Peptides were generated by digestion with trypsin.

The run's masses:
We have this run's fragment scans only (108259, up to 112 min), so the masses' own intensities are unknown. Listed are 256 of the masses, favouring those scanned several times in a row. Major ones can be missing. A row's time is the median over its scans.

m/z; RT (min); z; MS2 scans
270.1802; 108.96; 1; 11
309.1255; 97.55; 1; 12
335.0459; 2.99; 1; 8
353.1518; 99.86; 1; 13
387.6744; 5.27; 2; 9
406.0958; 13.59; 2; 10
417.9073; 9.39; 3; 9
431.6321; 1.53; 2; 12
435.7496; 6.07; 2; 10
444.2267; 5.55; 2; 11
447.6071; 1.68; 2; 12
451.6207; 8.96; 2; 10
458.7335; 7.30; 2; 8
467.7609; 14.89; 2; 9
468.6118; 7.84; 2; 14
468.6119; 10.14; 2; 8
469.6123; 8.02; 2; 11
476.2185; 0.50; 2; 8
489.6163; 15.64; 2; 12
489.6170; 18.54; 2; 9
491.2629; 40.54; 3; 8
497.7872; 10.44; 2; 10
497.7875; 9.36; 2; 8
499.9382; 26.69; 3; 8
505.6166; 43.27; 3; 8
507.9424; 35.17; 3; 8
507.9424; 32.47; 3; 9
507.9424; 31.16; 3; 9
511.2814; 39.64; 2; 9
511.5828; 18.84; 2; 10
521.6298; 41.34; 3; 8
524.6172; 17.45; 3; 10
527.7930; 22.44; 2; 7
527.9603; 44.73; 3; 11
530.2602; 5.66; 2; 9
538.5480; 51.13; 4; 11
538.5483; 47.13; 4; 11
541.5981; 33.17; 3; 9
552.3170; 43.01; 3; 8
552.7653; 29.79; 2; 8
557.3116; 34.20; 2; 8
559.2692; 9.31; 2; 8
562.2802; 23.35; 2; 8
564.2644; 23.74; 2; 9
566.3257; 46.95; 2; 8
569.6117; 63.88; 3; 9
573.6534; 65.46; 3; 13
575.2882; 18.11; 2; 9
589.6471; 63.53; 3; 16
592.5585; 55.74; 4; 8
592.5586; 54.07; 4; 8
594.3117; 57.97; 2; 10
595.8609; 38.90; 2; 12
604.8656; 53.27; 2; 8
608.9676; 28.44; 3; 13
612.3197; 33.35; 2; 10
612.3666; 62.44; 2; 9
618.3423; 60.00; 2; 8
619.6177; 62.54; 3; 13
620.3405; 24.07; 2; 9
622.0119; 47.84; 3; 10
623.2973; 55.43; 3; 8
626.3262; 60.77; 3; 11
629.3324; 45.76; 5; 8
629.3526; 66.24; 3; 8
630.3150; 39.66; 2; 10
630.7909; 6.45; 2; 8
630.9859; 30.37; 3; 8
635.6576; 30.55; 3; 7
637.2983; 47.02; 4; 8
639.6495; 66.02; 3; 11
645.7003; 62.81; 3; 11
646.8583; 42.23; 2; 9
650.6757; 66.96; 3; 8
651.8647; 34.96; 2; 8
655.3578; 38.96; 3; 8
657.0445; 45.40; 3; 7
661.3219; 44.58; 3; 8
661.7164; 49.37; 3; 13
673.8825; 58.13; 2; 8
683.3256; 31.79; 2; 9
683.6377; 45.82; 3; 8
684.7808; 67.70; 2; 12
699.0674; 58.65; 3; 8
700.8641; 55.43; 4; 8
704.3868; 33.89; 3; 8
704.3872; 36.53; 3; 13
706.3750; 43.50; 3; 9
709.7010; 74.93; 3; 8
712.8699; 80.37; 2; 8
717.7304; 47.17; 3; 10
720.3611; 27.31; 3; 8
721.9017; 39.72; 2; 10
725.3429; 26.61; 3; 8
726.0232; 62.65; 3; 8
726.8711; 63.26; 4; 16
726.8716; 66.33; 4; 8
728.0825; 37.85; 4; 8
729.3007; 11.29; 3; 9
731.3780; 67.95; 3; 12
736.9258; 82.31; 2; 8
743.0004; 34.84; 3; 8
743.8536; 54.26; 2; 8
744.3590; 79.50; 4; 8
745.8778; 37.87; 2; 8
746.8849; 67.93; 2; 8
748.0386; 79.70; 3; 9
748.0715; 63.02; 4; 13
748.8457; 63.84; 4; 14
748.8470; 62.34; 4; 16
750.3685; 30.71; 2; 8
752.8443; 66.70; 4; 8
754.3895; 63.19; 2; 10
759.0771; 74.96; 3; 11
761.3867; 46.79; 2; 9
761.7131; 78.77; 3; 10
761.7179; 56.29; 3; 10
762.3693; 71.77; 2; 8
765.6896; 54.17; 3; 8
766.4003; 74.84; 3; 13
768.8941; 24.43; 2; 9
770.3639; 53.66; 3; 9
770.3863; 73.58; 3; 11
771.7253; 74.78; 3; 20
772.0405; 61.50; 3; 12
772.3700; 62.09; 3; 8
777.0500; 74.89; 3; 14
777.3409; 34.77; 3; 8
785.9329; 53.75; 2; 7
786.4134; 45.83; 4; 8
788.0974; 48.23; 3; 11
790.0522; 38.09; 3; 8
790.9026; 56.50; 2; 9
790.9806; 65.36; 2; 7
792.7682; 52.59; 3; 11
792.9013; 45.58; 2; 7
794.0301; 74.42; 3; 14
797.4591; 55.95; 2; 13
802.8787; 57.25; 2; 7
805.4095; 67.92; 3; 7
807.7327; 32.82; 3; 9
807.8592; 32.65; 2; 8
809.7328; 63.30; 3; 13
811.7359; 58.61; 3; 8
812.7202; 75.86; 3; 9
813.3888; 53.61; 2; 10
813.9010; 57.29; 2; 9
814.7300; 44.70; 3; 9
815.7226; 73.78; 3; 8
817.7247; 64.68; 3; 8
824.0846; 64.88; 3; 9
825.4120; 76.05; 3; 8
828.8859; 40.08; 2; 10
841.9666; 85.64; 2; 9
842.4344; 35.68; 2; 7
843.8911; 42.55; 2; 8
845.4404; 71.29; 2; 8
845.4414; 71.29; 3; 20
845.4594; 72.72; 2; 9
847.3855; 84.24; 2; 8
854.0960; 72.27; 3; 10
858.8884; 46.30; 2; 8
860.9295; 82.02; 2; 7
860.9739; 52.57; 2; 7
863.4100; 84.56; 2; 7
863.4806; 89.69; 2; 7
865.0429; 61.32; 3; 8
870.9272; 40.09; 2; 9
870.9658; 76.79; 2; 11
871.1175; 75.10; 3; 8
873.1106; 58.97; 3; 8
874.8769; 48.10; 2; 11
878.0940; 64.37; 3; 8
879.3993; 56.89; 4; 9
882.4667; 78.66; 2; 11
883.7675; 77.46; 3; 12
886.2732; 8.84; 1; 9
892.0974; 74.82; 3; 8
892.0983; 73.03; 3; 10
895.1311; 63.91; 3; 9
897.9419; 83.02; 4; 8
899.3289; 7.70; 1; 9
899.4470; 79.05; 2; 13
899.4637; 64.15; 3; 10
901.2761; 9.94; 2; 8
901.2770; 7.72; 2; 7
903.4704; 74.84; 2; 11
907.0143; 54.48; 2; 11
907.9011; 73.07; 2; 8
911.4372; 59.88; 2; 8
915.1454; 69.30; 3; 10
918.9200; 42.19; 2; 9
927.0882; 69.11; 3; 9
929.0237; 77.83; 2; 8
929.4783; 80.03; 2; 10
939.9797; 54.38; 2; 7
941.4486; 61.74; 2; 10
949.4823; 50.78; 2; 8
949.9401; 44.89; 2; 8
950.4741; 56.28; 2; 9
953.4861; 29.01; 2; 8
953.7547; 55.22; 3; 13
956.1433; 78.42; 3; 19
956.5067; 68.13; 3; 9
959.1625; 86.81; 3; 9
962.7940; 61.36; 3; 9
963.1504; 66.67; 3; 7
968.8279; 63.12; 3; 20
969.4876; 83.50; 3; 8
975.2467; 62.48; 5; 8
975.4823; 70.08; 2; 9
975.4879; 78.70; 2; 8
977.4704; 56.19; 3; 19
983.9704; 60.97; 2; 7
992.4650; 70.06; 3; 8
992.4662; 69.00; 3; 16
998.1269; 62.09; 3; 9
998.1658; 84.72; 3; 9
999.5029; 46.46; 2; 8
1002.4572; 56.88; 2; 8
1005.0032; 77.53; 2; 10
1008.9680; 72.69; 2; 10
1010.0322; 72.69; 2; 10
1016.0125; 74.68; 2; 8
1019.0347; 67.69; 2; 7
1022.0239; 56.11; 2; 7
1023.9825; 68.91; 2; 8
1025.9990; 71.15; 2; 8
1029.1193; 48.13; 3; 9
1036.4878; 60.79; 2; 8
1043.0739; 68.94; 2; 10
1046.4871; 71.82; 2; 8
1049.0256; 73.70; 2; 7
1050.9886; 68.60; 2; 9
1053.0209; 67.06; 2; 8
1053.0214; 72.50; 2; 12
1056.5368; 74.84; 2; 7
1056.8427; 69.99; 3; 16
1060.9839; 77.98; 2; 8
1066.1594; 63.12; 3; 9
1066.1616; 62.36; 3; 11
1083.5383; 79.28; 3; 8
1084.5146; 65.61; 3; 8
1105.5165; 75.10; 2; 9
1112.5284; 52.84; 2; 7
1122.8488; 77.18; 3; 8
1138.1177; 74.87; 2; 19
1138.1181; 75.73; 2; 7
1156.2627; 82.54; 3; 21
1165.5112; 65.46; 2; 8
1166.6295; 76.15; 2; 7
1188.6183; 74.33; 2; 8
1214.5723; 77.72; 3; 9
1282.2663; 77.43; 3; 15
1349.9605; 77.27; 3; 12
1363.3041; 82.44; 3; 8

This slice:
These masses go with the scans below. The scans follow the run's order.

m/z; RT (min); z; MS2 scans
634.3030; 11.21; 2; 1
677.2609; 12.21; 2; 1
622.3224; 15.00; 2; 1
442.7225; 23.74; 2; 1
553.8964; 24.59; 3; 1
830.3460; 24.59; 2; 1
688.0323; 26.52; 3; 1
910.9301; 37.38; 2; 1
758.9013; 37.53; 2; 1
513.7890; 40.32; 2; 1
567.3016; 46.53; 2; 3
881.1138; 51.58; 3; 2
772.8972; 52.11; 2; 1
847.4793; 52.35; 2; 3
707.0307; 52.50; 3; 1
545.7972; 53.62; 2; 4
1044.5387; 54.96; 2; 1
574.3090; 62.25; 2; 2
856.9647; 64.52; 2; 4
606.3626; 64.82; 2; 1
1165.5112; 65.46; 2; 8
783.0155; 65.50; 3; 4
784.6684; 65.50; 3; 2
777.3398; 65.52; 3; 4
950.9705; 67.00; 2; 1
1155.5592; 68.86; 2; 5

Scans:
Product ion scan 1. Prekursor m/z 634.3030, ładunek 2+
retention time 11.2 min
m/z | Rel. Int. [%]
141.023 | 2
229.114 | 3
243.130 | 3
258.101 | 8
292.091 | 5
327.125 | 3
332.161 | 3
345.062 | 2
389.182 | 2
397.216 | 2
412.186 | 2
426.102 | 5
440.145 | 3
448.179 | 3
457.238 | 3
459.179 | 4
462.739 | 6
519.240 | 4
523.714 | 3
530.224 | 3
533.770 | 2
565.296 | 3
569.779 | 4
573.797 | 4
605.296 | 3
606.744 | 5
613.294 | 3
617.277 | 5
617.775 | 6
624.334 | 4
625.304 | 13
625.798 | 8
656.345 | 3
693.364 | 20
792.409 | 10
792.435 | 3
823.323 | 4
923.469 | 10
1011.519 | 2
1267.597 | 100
Annotated peaks: 693.364 = y6, 792.435 = y7, 923.469 = y8, 569.779 = y10^2+, 605.296 = y5-17, 327.125 = b3-18, 625.304 = parent-18^2+, 625.798 = parent-17^2+
Peptide call: EQSMVAGDKFR (65%)

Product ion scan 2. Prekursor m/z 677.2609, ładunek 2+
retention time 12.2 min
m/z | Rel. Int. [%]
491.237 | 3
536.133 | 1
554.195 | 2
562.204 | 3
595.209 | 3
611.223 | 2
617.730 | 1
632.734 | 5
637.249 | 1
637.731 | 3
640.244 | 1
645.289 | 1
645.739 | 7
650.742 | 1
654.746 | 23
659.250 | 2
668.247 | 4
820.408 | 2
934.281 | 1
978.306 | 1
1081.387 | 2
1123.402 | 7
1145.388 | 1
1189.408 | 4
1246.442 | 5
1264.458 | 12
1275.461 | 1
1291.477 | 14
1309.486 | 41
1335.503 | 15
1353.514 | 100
Annotated peaks: none made
Peptide call: no peptide assigned

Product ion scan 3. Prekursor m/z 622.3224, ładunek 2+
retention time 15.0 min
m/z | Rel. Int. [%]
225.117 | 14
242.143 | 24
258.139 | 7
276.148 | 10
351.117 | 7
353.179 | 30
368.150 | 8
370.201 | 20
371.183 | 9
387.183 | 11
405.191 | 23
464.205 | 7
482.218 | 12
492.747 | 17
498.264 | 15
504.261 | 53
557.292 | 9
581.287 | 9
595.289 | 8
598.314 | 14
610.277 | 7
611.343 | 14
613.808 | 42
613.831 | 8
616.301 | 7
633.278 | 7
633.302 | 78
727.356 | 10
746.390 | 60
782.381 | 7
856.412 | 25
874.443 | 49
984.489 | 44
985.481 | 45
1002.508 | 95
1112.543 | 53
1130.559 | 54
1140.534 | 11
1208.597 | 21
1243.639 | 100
Annotated peaks: 276.148 = y2, 405.191 = y3, 504.261 = y4, 633.302 = y5, 746.390 = y6, 874.443 = y7, 1002.508 = y8, 1130.559 = y9, 242.143 = b2, 370.201 = b3, 498.264 = b4, 611.343 = b5, 258.139 = y2-18, 387.183 = y3-18, 984.489 = y8-18, 985.481 = y8-17, 492.747 = y8-18^2+, 1112.543 = y9-18, 225.117 = b2-17, 353.179 = b3-17, 613.808 = parent-17^2+, 1243.639 = parent
Peptide call: LQQQLEVEEK (99%)

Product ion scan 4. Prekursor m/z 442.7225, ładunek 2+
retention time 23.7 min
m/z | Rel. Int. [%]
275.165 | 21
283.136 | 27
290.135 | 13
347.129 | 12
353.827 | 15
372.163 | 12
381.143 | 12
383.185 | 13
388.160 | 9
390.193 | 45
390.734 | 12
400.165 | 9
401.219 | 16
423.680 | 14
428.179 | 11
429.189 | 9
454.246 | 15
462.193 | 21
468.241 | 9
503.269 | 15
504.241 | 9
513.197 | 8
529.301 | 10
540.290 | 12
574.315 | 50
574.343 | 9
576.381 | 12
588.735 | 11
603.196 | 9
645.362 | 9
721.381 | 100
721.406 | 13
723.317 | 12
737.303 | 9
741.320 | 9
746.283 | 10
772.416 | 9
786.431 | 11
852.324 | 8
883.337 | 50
Annotated peaks: none made
Peptide call: unknown

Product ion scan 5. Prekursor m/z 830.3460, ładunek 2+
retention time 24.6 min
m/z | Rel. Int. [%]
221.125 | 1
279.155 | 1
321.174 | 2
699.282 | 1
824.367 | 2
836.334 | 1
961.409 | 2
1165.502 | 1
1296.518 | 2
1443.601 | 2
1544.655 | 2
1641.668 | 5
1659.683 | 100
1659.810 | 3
Annotated peaks: 321.174 = y3, 824.367 = y8, 961.409 = y9, 1165.502 = y11, 1296.518 = y12, 1443.601 = y13, 1544.655 = y14, 699.282 = b6, 836.334 = b7, 1659.683 = parent
Peptide call: DTFMGFHC[Carbamidomethyl]GNTASSK (90%)

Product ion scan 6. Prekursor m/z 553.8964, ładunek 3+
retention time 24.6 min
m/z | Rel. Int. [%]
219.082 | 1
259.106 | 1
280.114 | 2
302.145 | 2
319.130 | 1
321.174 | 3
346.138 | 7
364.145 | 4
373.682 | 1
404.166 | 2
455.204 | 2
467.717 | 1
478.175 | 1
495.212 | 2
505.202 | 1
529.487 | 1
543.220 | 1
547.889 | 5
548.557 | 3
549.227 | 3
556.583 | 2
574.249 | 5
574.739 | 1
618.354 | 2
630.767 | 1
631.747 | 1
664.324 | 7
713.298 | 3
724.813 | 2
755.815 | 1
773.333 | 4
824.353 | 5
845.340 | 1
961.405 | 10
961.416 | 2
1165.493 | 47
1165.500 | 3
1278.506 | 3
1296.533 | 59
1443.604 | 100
The same neutral mass as scan 5, at another charge and at about the same time. Recurring here: that scan's y3, y8, y9, y11, y12 and y13.
Annotated peaks: 321.174 = y3, 664.324 = y7, 824.353 = y8, 961.416 = y9, 1165.500 = y11, 1296.533 = y12, 1443.604 = y13, 364.145 = b3, 404.166 = y8-17^2+, 574.249 = y11-18^2+, 574.739 = y11-17^2+, 713.298 = y13-18^2+, 346.138 = b3-18, 547.889 = parent-18^3+
Peptide call: DTFMGFHC[Carbamidomethyl]GNTASSK (99%)

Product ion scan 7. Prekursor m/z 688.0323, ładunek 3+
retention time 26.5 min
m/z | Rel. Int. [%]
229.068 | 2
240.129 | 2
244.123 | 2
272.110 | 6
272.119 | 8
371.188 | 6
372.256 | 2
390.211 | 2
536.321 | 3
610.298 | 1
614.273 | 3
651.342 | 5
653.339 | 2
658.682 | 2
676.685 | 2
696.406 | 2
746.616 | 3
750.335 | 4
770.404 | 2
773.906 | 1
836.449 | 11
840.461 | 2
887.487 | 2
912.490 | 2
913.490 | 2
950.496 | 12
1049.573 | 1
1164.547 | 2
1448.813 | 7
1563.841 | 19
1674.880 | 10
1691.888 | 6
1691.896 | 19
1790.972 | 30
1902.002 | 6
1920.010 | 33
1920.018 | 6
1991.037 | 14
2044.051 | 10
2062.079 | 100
Annotated peaks: 536.321 = y4, 651.342 = y5, 836.449 = y7, 950.496 = y8, 1049.573 = y9, 696.406 = y12^2+, 1448.813 = y13, 1563.841 = y14, 1691.896 = y15, 1790.972 = y16, 1920.018 = y17, 1991.037 = y18, 272.119 = b3, 371.188 = b4, 614.273 = b6, 912.490 = b9, 773.906 = y14-17^2+, 1674.880 = y15-17, 887.487 = y16-17^2+, 1902.002 = y17-18, 244.123 = a3, 2062.079 = parent
Peptide call: AAEVQDGKITVNGKDYVVR (99%)

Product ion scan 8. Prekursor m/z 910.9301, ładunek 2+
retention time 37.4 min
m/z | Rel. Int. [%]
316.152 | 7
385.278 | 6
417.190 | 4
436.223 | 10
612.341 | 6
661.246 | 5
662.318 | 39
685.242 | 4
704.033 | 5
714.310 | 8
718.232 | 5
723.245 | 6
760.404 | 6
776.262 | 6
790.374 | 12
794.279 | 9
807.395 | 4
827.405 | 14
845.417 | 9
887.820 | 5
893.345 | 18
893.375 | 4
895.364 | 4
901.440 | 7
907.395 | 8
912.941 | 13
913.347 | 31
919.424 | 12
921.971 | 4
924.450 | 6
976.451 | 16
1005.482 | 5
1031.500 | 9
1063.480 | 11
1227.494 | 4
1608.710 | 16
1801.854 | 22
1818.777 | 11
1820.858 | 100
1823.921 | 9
Annotated peaks: none made
Peptide call: no reliable match

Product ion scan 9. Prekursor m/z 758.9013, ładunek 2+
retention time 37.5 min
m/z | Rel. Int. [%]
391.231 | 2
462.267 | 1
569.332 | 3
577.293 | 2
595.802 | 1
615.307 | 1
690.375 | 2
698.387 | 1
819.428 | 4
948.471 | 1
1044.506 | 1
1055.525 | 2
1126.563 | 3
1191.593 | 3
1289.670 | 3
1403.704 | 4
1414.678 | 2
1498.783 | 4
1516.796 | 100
Annotated peaks: 577.293 = y5, 690.375 = y6, 819.428 = y7, 948.471 = y8, 595.802 = y10^2+, 1289.670 = y11, 1403.704 = y12, 569.332 = b5, 698.387 = b6, 1044.506 = y9-18, 1516.796 = parent
Peptide call: INVKNEELEAMVK (99%)

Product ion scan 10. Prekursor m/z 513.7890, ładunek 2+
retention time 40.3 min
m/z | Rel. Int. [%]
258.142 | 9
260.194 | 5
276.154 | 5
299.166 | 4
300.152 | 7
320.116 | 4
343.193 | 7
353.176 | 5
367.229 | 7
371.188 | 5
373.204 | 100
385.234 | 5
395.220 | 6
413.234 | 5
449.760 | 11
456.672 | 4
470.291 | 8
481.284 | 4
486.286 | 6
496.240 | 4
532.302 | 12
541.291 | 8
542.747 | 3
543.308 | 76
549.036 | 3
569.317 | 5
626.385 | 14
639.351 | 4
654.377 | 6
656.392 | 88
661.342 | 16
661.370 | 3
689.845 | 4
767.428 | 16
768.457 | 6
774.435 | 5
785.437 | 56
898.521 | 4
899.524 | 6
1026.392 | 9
Annotated peaks: 276.154 = y2, 373.204 = y3, 486.286 = y4, 543.308 = y5, 656.392 = y6, 785.437 = y7, 898.521 = y8, 449.760 = y8^2+, 371.188 = b4, 541.291 = b6, 654.377 = b7, 258.142 = y2-18, 767.428 = y7-18, 353.176 = b4-18, 343.193 = a4, 300.152 = internal GLE, 413.234 = internal GLEL
Peptide call: AGLELGIPEK (99%)

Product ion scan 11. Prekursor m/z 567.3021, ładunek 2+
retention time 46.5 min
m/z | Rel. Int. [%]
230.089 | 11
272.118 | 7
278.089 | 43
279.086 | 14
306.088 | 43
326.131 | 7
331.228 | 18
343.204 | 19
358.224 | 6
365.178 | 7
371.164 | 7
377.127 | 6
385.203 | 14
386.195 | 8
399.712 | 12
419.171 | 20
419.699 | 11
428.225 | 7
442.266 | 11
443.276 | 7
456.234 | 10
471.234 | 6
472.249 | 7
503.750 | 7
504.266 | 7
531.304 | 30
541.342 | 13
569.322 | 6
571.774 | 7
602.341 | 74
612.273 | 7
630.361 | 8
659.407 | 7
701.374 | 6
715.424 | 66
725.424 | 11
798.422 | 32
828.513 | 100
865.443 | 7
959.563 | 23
Annotated peaks: 331.228 = y3, 531.304 = y5, 602.341 = y6, 715.424 = y7, 828.513 = y8, 306.088 = b2, 419.171 = b3, 442.266 = y4-18, 278.089 = a2, 272.118 = internal AAE, 385.203 = internal LAAE
Peptide call: [Carbamyl]-MMLLAAELAK (40%); alternatively [Carbamyl]-MMILAAELAK (40%)

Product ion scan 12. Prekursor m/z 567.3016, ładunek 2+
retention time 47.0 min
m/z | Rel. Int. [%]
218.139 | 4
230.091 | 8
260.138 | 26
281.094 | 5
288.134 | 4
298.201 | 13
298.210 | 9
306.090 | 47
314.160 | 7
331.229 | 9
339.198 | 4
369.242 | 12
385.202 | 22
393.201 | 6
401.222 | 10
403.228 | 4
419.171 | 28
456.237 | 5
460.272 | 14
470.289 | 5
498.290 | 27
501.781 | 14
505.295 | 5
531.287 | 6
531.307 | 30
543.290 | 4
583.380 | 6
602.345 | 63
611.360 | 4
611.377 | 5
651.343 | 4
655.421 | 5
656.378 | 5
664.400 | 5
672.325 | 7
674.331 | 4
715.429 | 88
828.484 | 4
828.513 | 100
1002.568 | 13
Annotated peaks: none made
Peptide call: unassigned

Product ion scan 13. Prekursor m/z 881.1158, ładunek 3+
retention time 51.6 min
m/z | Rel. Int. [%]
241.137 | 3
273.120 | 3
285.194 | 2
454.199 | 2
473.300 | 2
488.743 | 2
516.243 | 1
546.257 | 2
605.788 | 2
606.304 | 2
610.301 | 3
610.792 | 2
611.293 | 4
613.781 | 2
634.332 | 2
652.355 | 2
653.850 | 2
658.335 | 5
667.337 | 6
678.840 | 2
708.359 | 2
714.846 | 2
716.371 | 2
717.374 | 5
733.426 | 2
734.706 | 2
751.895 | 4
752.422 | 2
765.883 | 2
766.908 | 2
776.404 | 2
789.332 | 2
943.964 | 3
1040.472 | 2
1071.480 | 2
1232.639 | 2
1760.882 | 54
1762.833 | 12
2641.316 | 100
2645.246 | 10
Annotated peaks: 634.332 = y5, 1040.472 = y8, 605.788 = y10^2+, 546.257 = b11^2+, 610.301 = b12^2+, 716.371 = b14^2+, 751.895 = b15^2+, 766.908 = y13-18^2+, 658.335 = b13-17^2+, 2641.316 = parent
Peptide call: YGLGSKDTTPAQIVAVYENTEKEK (60%)

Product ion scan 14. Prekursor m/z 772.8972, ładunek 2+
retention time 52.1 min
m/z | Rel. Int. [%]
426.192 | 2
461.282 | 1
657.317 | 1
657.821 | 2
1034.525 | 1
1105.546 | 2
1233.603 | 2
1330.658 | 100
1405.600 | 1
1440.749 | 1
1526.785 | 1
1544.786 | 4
Annotated peaks: 1034.525 = y9, 1105.546 = y10, 1233.603 = y11, 1330.658 = y12, 657.317 = y12-17^2+, 657.821 = y12-17^2+ isotope
Peptide call: TIPQAEC[Carbamidomethyl]LTAALEK (90%)

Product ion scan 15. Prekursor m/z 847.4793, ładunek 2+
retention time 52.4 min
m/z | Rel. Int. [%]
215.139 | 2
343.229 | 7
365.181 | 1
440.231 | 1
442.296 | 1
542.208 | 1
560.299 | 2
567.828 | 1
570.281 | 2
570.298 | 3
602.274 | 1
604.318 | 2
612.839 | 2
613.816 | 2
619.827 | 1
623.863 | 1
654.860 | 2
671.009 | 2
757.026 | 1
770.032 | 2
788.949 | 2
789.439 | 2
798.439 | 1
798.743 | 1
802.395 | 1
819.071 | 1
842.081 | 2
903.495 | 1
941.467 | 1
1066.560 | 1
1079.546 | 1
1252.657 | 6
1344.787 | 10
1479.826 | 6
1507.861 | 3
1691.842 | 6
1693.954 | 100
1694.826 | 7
Annotated peaks: 215.139 = y2, 343.229 = y3, 442.296 = y4, 567.828 = y10^2+, 1344.787 = y12, 1507.861 = y13, 560.299 = b5, 570.298 = b10^2+, 1252.657 = b11, 1479.826 = b13, 788.949 = b14^2+, 789.439 = y14-17^2+, 1693.954 = parent
Peptide call: VSYPINHITNIVKPV (99%)

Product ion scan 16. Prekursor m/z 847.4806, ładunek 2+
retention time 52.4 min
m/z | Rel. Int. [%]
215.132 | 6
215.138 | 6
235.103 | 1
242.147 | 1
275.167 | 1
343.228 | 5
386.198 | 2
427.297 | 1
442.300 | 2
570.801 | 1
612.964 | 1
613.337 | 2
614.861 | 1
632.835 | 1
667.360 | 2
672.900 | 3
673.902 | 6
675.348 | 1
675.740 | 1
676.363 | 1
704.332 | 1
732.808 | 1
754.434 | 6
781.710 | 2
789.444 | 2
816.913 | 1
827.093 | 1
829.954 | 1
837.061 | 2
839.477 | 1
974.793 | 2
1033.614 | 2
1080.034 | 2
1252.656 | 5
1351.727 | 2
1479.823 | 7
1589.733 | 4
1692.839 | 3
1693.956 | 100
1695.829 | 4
Same precursor as scan 15 and at about the same time. Shared peaks include that scan's b11, b13, y2, y3 and y4.
Annotated peaks: 215.138 = y2, 343.228 = y3, 442.300 = y4, 672.900 = y12^2+, 754.434 = y13^2+, 1252.656 = b11, 1351.727 = b12, 676.363 = b12^2+, 1479.823 = b13, 789.444 = y14-17^2+, 667.360 = b12-18^2+, 1693.956 = parent
Peptide call: VSYPINHITNIVKPV (85%)

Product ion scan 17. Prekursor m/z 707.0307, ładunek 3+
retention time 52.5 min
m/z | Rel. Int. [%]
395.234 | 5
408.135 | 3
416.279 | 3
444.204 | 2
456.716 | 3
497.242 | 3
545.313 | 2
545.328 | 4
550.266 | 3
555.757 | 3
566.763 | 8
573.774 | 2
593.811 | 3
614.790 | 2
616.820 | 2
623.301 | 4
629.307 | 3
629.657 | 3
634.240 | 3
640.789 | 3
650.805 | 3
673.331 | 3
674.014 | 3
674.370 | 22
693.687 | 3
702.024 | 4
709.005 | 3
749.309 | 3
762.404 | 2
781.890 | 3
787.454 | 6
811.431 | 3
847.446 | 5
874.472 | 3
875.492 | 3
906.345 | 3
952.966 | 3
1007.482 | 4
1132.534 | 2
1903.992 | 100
Annotated peaks: 416.279 = y4, 545.328 = y5, 674.370 = y6, 787.454 = y7, 874.472 = y8, 811.431 = y14^2+, 1903.992 = y17, 1132.534 = b10, 566.763 = b10^2+, 623.301 = b11^2+, 614.790 = b11-17^2+, 408.135 = internal YDE
Peptide call: TNPNAVKYDEISIEEVVAK (90%)

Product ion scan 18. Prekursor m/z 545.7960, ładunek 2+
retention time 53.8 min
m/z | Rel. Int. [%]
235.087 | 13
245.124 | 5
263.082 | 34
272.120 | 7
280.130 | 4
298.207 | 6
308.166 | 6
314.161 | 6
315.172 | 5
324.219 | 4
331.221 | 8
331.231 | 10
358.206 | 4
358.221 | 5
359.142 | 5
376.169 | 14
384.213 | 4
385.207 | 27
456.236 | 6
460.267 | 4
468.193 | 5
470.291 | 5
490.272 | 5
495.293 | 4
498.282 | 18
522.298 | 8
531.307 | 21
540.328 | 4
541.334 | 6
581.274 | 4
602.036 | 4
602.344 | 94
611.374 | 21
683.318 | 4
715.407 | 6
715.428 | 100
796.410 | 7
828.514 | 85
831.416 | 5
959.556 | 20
Annotated peaks: 331.231 = y3, 460.267 = y4, 531.307 = y5, 602.344 = y6, 715.428 = y7, 358.221 = y7^2+, 828.514 = y8, 959.556 = y9, 263.082 = b2, 376.169 = b3, 235.087 = a2, 272.120 = internal AAE, 298.207 = internal LLA, 385.207 = internal LAAE
Peptide call: MMLLAAELAK (50%); alternatively MMILAAELAK (50%)

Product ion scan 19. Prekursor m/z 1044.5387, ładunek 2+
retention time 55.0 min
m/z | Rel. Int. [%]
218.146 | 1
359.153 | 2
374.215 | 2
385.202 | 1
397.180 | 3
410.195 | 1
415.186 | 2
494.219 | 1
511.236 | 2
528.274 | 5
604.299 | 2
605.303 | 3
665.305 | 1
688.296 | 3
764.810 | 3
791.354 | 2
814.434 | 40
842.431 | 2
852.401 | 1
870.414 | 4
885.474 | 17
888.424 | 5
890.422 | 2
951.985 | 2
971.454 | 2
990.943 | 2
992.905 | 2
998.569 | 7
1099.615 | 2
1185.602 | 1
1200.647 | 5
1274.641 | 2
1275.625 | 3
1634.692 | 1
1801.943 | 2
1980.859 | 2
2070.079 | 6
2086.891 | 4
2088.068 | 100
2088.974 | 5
Annotated peaks: 374.215 = y3, 604.299 = y5, 814.434 = y7, 885.474 = y8, 998.569 = y9, 1099.615 = y10, 1200.647 = y11, 1801.943 = y16, 951.985 = y17^2+, 415.186 = b4, 528.274 = b5, 688.296 = b6, 888.424 = b8, 1274.641 = b12, 397.180 = b4-18, 870.414 = b8-18, 971.454 = b9-18, 1185.602 = b11-18, 2088.068 = parent
Peptide call: GQTQIC[Carbamidomethyl]TVTTLAPLTEAQR (99%)

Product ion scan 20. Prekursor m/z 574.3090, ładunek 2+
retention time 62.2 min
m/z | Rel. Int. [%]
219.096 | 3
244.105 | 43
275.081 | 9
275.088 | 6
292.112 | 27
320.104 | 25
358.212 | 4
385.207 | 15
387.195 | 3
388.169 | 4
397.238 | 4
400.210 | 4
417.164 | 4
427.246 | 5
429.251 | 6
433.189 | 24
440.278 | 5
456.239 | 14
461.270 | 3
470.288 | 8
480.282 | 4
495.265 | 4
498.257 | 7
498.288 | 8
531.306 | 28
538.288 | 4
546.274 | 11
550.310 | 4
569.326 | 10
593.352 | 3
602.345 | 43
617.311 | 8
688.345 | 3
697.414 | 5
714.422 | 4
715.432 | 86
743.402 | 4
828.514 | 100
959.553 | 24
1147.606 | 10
Annotated peaks: 531.306 = y5, 602.345 = y6, 715.432 = y7, 358.212 = y7^2+, 828.514 = y8, 959.553 = y9, 480.282 = y9^2+, 320.104 = b2, 433.189 = b3, 546.274 = b4, 617.311 = b5, 688.345 = b6, 697.414 = y7-18, 292.112 = a2, 1147.606 = parent, 385.207 = internal LAAE, 429.251 = internal MLLA
Peptide call: [Carbamidomethyl]-MMLLAAELAK (45%); alternatively [Carbamidomethyl]-MMILAAELAK (45%)

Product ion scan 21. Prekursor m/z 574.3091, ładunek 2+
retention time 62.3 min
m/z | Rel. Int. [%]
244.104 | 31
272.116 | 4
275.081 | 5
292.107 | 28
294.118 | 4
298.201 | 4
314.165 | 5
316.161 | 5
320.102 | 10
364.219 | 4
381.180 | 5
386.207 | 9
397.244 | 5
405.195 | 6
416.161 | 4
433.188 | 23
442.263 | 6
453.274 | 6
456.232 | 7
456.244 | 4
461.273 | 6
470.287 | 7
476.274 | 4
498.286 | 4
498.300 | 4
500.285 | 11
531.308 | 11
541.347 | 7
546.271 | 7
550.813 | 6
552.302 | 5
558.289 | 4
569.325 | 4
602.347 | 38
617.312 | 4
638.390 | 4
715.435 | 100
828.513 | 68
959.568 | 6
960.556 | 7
Annotated peaks: 531.308 = y5, 602.347 = y6, 715.435 = y7, 828.513 = y8, 959.568 = y9, 320.102 = b2, 433.188 = b3, 546.271 = b4, 617.312 = b5, 442.263 = y4-18, 292.107 = a2, 405.195 = a3
Peptide call: [Carbamidomethyl]-MMLLAAELAK (40%); alternatively [Carbamidomethyl]-MMILAAELAK (40%); alternatively M[Carbamidomethyl]MLLAAELAK (5%)

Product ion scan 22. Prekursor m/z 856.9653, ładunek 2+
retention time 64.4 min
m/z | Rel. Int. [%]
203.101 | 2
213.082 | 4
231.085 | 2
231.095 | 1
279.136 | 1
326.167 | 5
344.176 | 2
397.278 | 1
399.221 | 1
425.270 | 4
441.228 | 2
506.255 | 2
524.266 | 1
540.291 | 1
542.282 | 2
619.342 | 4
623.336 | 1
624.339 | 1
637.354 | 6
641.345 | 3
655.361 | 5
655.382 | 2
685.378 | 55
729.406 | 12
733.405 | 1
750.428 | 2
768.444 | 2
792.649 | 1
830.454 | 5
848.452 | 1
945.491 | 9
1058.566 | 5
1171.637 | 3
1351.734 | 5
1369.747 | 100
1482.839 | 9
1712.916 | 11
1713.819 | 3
Annotated peaks: 729.406 = y7, 830.454 = y8, 945.491 = y9, 1058.566 = y10, 1171.637 = y11, 1369.747 = y13, 685.378 = y13^2+, 1482.839 = y14, 231.095 = b2, 344.176 = b3, 441.228 = b4, 542.282 = b5, 655.361 = b6, 768.444 = b7, 1351.734 = y13-18, 733.405 = y14-17^2+, 213.082 = b2-18, 326.167 = b3-18, 524.266 = b5-18, 637.354 = b6-18, 750.428 = b7-18, 203.101 = a2, 848.452 = parent-17^2+, 1712.916 = parent, 425.270 = internal IPTI, 641.345 = internal PTIIDT
Peptide call: ETIPTIIDTPEALTAK (99%)

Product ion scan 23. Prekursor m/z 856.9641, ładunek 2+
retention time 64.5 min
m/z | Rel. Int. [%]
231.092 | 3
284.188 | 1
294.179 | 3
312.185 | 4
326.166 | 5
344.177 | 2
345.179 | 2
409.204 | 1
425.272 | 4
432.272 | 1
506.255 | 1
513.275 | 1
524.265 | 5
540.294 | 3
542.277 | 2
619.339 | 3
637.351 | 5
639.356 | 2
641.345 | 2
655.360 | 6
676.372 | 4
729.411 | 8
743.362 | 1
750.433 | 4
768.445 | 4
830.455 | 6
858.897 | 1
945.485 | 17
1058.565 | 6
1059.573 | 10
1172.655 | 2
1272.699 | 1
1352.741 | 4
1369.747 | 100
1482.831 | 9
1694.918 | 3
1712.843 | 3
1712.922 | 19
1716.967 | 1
Same precursor as scan 22 and at about the same time. Recurring here: that scan's b6, b7, y7, y8, y9, y10, y13 and y14.
Annotated peaks: 432.272 = y4, 729.411 = y7, 830.455 = y8, 945.485 = y9, 1058.565 = y10, 1272.699 = y12, 1369.747 = y13, 1482.831 = y14, 231.092 = b2, 344.177 = b3, 542.277 = b5, 655.360 = b6, 768.445 = b7, 1352.741 = y13-17, 676.372 = y13-18^2+, 326.166 = b3-18, 524.265 = b5-18, 637.351 = b6-18, 750.433 = b7-18, 1712.922 = parent, 425.272 = internal IPTI, 641.345 = internal PTIIDT
Peptide call: ETIPTIIDTPEALTAK (99%)

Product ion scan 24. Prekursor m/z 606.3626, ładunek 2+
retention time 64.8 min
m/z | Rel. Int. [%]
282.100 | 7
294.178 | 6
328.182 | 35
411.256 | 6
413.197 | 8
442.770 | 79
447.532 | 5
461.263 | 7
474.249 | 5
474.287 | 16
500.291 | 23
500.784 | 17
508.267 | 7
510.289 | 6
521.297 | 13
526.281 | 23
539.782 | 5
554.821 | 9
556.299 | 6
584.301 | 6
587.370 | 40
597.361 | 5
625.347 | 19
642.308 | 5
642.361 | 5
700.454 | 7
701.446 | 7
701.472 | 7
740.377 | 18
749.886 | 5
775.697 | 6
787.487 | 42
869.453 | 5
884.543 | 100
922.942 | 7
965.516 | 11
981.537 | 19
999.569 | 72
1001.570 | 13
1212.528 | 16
Annotated peaks: 474.287 = y4, 587.370 = y5, 700.454 = y6, 787.487 = y7, 884.543 = y8, 442.770 = y8^2+, 999.569 = y9, 500.291 = y9^2+, 328.182 = b3, 625.347 = b6, 981.537 = y9-18, 597.361 = parent-18^2+, 411.256 = internal PSLI, 413.197 = internal DPSL, 526.281 = internal PSLID
Peptide call: LVDPSLIDVIK (99%)

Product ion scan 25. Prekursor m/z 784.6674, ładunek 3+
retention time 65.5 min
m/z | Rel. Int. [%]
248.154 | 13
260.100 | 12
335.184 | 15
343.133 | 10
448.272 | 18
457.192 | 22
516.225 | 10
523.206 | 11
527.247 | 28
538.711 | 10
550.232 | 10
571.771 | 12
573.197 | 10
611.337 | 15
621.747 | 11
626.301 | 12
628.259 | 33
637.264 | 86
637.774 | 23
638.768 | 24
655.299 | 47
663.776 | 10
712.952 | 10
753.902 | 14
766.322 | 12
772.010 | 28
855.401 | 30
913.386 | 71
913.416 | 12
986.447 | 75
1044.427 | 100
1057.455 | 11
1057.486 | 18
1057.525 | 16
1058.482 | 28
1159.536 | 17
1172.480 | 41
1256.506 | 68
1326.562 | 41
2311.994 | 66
Annotated peaks: none made
Peptide call: no reliable match

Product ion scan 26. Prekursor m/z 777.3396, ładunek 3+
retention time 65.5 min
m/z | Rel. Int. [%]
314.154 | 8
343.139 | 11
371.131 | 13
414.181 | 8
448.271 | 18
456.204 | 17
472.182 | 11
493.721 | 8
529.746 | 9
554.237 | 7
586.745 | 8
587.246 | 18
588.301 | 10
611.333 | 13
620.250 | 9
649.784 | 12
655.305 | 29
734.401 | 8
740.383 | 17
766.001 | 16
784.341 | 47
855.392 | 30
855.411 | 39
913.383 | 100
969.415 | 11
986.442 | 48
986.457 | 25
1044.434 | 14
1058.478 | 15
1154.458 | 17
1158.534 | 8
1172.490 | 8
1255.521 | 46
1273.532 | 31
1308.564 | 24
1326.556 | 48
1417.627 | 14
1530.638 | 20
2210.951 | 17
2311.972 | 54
Annotated peaks: 448.271 = y4, 611.333 = y5, 740.383 = y6, 855.411 = y7, 986.457 = y8, 493.721 = y8^2+, 1158.534 = y10, 1417.627 = y12, 456.204 = b4, 655.305 = b6, 784.341 = b7, 913.383 = b8, 1044.434 = b9, 1172.490 = b10, 1273.532 = b11, 969.415 = y8-17, 2210.951 = y19-18, 1154.458 = b10-18, 1255.521 = b11-18, 1326.556 = b12-18
Peptide call: TPQEAQEEMQTAMDEYLSTK (99%)

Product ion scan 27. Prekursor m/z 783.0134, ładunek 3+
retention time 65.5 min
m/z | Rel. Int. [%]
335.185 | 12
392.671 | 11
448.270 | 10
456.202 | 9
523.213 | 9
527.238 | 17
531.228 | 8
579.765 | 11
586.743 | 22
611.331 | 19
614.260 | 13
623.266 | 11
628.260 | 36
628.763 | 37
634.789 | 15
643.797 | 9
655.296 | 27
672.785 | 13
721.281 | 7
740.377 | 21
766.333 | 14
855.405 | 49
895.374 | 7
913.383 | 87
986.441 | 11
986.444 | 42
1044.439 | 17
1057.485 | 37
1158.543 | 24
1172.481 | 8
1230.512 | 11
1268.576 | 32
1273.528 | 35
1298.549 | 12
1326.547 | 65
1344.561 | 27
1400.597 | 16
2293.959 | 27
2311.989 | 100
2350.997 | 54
Annotated peaks: 335.185 = y3, 448.270 = y4, 611.331 = y5, 740.377 = y6, 855.405 = y7, 986.444 = y8, 1057.485 = y9, 1158.543 = y10, 579.765 = y10^2+, 643.797 = y11^2+, 456.202 = b4, 527.238 = b5, 655.296 = b6, 913.383 = b8, 1268.576 = y11-18, 634.789 = y11-18^2+, 766.333 = b7-18, 895.374 = b8-18
Peptide call: TPQEAQEEM[Oxidation]QTAMDEYLSTK with an M+1 precursor (65%); alternatively TPQEAQEEMQTAM[Oxidation]DEYLSTK with an M+1 precursor (20%)

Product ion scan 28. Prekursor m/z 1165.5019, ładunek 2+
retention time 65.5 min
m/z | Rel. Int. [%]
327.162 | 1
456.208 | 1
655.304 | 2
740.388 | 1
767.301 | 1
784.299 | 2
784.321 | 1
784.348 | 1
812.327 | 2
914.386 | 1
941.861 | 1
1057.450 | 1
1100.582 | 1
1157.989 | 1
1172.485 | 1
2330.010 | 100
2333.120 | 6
Same neutral mass as scan 26, in a different charge state and at about the same time. Recurring here: scan 26's b4, b6, b7, b10 and y6.
Annotated peaks: 740.388 = y6, 327.162 = b3, 456.208 = b4, 655.304 = b6, 784.348 = b7, 1172.485 = b10, 1057.450 = y18-18^2+, 2330.010 = parent
Peptide call: TPQEAQEEMQTAMDEYLSTK (90%)

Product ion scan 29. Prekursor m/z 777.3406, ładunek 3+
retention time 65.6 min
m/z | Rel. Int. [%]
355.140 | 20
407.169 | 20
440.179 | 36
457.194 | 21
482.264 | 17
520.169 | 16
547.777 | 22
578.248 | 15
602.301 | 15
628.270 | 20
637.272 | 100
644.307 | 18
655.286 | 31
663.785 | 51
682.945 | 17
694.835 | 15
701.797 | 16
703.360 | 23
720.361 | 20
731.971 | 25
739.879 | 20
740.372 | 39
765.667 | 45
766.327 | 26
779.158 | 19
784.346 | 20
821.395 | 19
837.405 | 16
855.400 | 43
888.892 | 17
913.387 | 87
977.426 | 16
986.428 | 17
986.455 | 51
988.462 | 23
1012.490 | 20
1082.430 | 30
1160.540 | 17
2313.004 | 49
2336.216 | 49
Same precursor as scan 26 and at about the same time. Recurring here: scan 26's b7, b8, y6, y7 and y8.
Annotated peaks: 740.372 = y6, 855.400 = y7, 986.455 = y8, 784.346 = b7, 913.387 = b8, 837.405 = y7-18, 766.327 = b7-18
Peptide call: TPQEAQEEMQTAMDEYLSTK (90%)

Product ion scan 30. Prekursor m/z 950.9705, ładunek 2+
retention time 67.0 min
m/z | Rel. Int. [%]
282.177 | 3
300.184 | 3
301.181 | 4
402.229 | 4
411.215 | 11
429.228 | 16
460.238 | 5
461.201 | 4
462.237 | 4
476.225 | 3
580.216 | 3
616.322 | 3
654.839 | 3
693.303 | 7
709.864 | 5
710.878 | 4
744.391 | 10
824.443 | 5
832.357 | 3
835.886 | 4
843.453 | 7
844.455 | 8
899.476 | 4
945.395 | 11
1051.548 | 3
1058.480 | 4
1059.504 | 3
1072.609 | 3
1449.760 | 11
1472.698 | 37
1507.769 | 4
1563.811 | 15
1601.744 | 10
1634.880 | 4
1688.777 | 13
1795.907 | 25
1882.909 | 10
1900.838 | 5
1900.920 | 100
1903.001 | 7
Annotated peaks: 945.395 = y8, 1058.480 = y9, 1472.698 = y13, 1601.744 = y14, 1688.777 = y15, 429.228 = b4, 744.391 = b7, 843.453 = b8, 835.886 = y15-18^2+, 282.177 = b3-18, 1900.920 = parent, 461.201 = internal SEPF, 844.455 = b8 isotope
Peptide call: VLSEPFAVINADDYYGK (90%)

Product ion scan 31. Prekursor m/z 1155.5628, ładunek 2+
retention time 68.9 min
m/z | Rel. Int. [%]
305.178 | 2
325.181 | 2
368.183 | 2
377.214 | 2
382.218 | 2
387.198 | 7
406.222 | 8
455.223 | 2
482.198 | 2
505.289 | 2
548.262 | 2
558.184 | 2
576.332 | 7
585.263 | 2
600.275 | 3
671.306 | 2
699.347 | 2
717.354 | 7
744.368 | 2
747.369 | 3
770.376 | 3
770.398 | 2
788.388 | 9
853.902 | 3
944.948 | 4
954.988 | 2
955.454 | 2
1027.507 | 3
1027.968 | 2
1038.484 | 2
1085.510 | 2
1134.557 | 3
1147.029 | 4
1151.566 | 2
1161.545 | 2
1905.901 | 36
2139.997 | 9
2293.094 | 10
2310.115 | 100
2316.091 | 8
Annotated peaks: 305.178 = y3, 406.222 = y4, 505.289 = y5, 576.332 = y6, 1905.901 = y17, 2139.997 = y19, 717.354 = b7, 788.388 = b8, 1038.484 = b10, 1151.566 = b11, 944.948 = y17-17^2+, 387.198 = b4-18, 699.347 = b7-18, 770.376 = b8-18, 1147.029 = parent-17^2+
Peptide call: AVSFPNTAYSLPC[Carbamidomethyl]YYAVTGTK (99%)

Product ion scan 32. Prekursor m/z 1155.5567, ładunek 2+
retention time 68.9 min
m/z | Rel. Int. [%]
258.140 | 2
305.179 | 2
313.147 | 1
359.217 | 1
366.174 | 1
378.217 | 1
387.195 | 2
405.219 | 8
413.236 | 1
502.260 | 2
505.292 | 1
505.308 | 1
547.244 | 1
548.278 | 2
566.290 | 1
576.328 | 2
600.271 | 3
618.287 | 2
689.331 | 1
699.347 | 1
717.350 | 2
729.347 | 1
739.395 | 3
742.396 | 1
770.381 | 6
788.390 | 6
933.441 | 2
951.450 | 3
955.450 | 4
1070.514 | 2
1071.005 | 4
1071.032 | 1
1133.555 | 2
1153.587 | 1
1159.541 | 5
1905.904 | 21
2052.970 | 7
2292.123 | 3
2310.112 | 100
Same precursor as scan 31 and at about the same time. Shared peaks include that scan's b7, b8, y3, y5, y6 and y17.
Annotated peaks: 305.179 = y3, 505.292 = y5, 576.328 = y6, 739.395 = y7, 1159.541 = y10, 1905.904 = y17, 2052.970 = y18, 1070.514 = y19^2+, 258.140 = b3, 405.219 = b4, 502.260 = b5, 717.350 = b7, 788.390 = b8, 951.450 = b9, 387.195 = b4-18, 699.347 = b7-18, 770.381 = b8-18, 933.441 = b9-18, 1133.555 = b11-18, 313.147 = internal PNT, 547.244 = internal PNTAY
Peptide call: AVSFPNTAYSLPC[Carbamidomethyl]YYAVTGTK (99%)

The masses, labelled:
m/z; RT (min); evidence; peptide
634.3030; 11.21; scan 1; EQSMVAGDKFR (uncertain)
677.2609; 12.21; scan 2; unassigned
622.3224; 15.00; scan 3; LQQQLEVEEK
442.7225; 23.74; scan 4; unassigned
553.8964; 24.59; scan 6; DTFMGFHC[Carbamidomethyl]GNTASSK
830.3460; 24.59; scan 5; DTFMGFHC[Carbamidomethyl]GNTASSK
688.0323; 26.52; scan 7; AAEVQDGKITVNGKDYVVR
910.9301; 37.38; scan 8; unassigned
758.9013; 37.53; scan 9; INVKNEELEAMVK
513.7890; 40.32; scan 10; AGLELGIPEK
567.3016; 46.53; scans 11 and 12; [Carbamyl]-MMLLAAELAK (I or L uncertain)
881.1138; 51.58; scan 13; YGLGSKDTTPAQIVAVYENTEKEK (uncertain)
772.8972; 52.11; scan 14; TIPQAEC[Carbamidomethyl]LTAALEK
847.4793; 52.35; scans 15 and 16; VSYPINHITNIVKPV
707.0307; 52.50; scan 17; TNPNAVKYDEISIEEVVAK
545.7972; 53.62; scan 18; MMLLAAELAK (I or L uncertain)
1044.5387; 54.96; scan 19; GQTQIC[Carbamidomethyl]TVTTLAPLTEAQR
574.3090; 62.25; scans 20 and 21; [Carbamidomethyl]-MMLLAAELAK (I or L uncertain)
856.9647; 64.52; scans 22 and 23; ETIPTIIDTPEALTAK
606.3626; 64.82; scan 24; LVDPSLIDVIK
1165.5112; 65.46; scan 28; TPQEAQEEMQTAMDEYLSTK
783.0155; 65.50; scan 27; TPQEAQEEM[Oxidation]QTAMDEYLSTK with an M+1 precursor (site uncertain)
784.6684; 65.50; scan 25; unassigned
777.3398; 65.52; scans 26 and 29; TPQEAQEEMQTAMDEYLSTK
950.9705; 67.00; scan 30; VLSEPFAVINADDYYGK
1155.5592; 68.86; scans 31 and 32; AVSFPNTAYSLPC[Carbamidomethyl]YYAVTGTK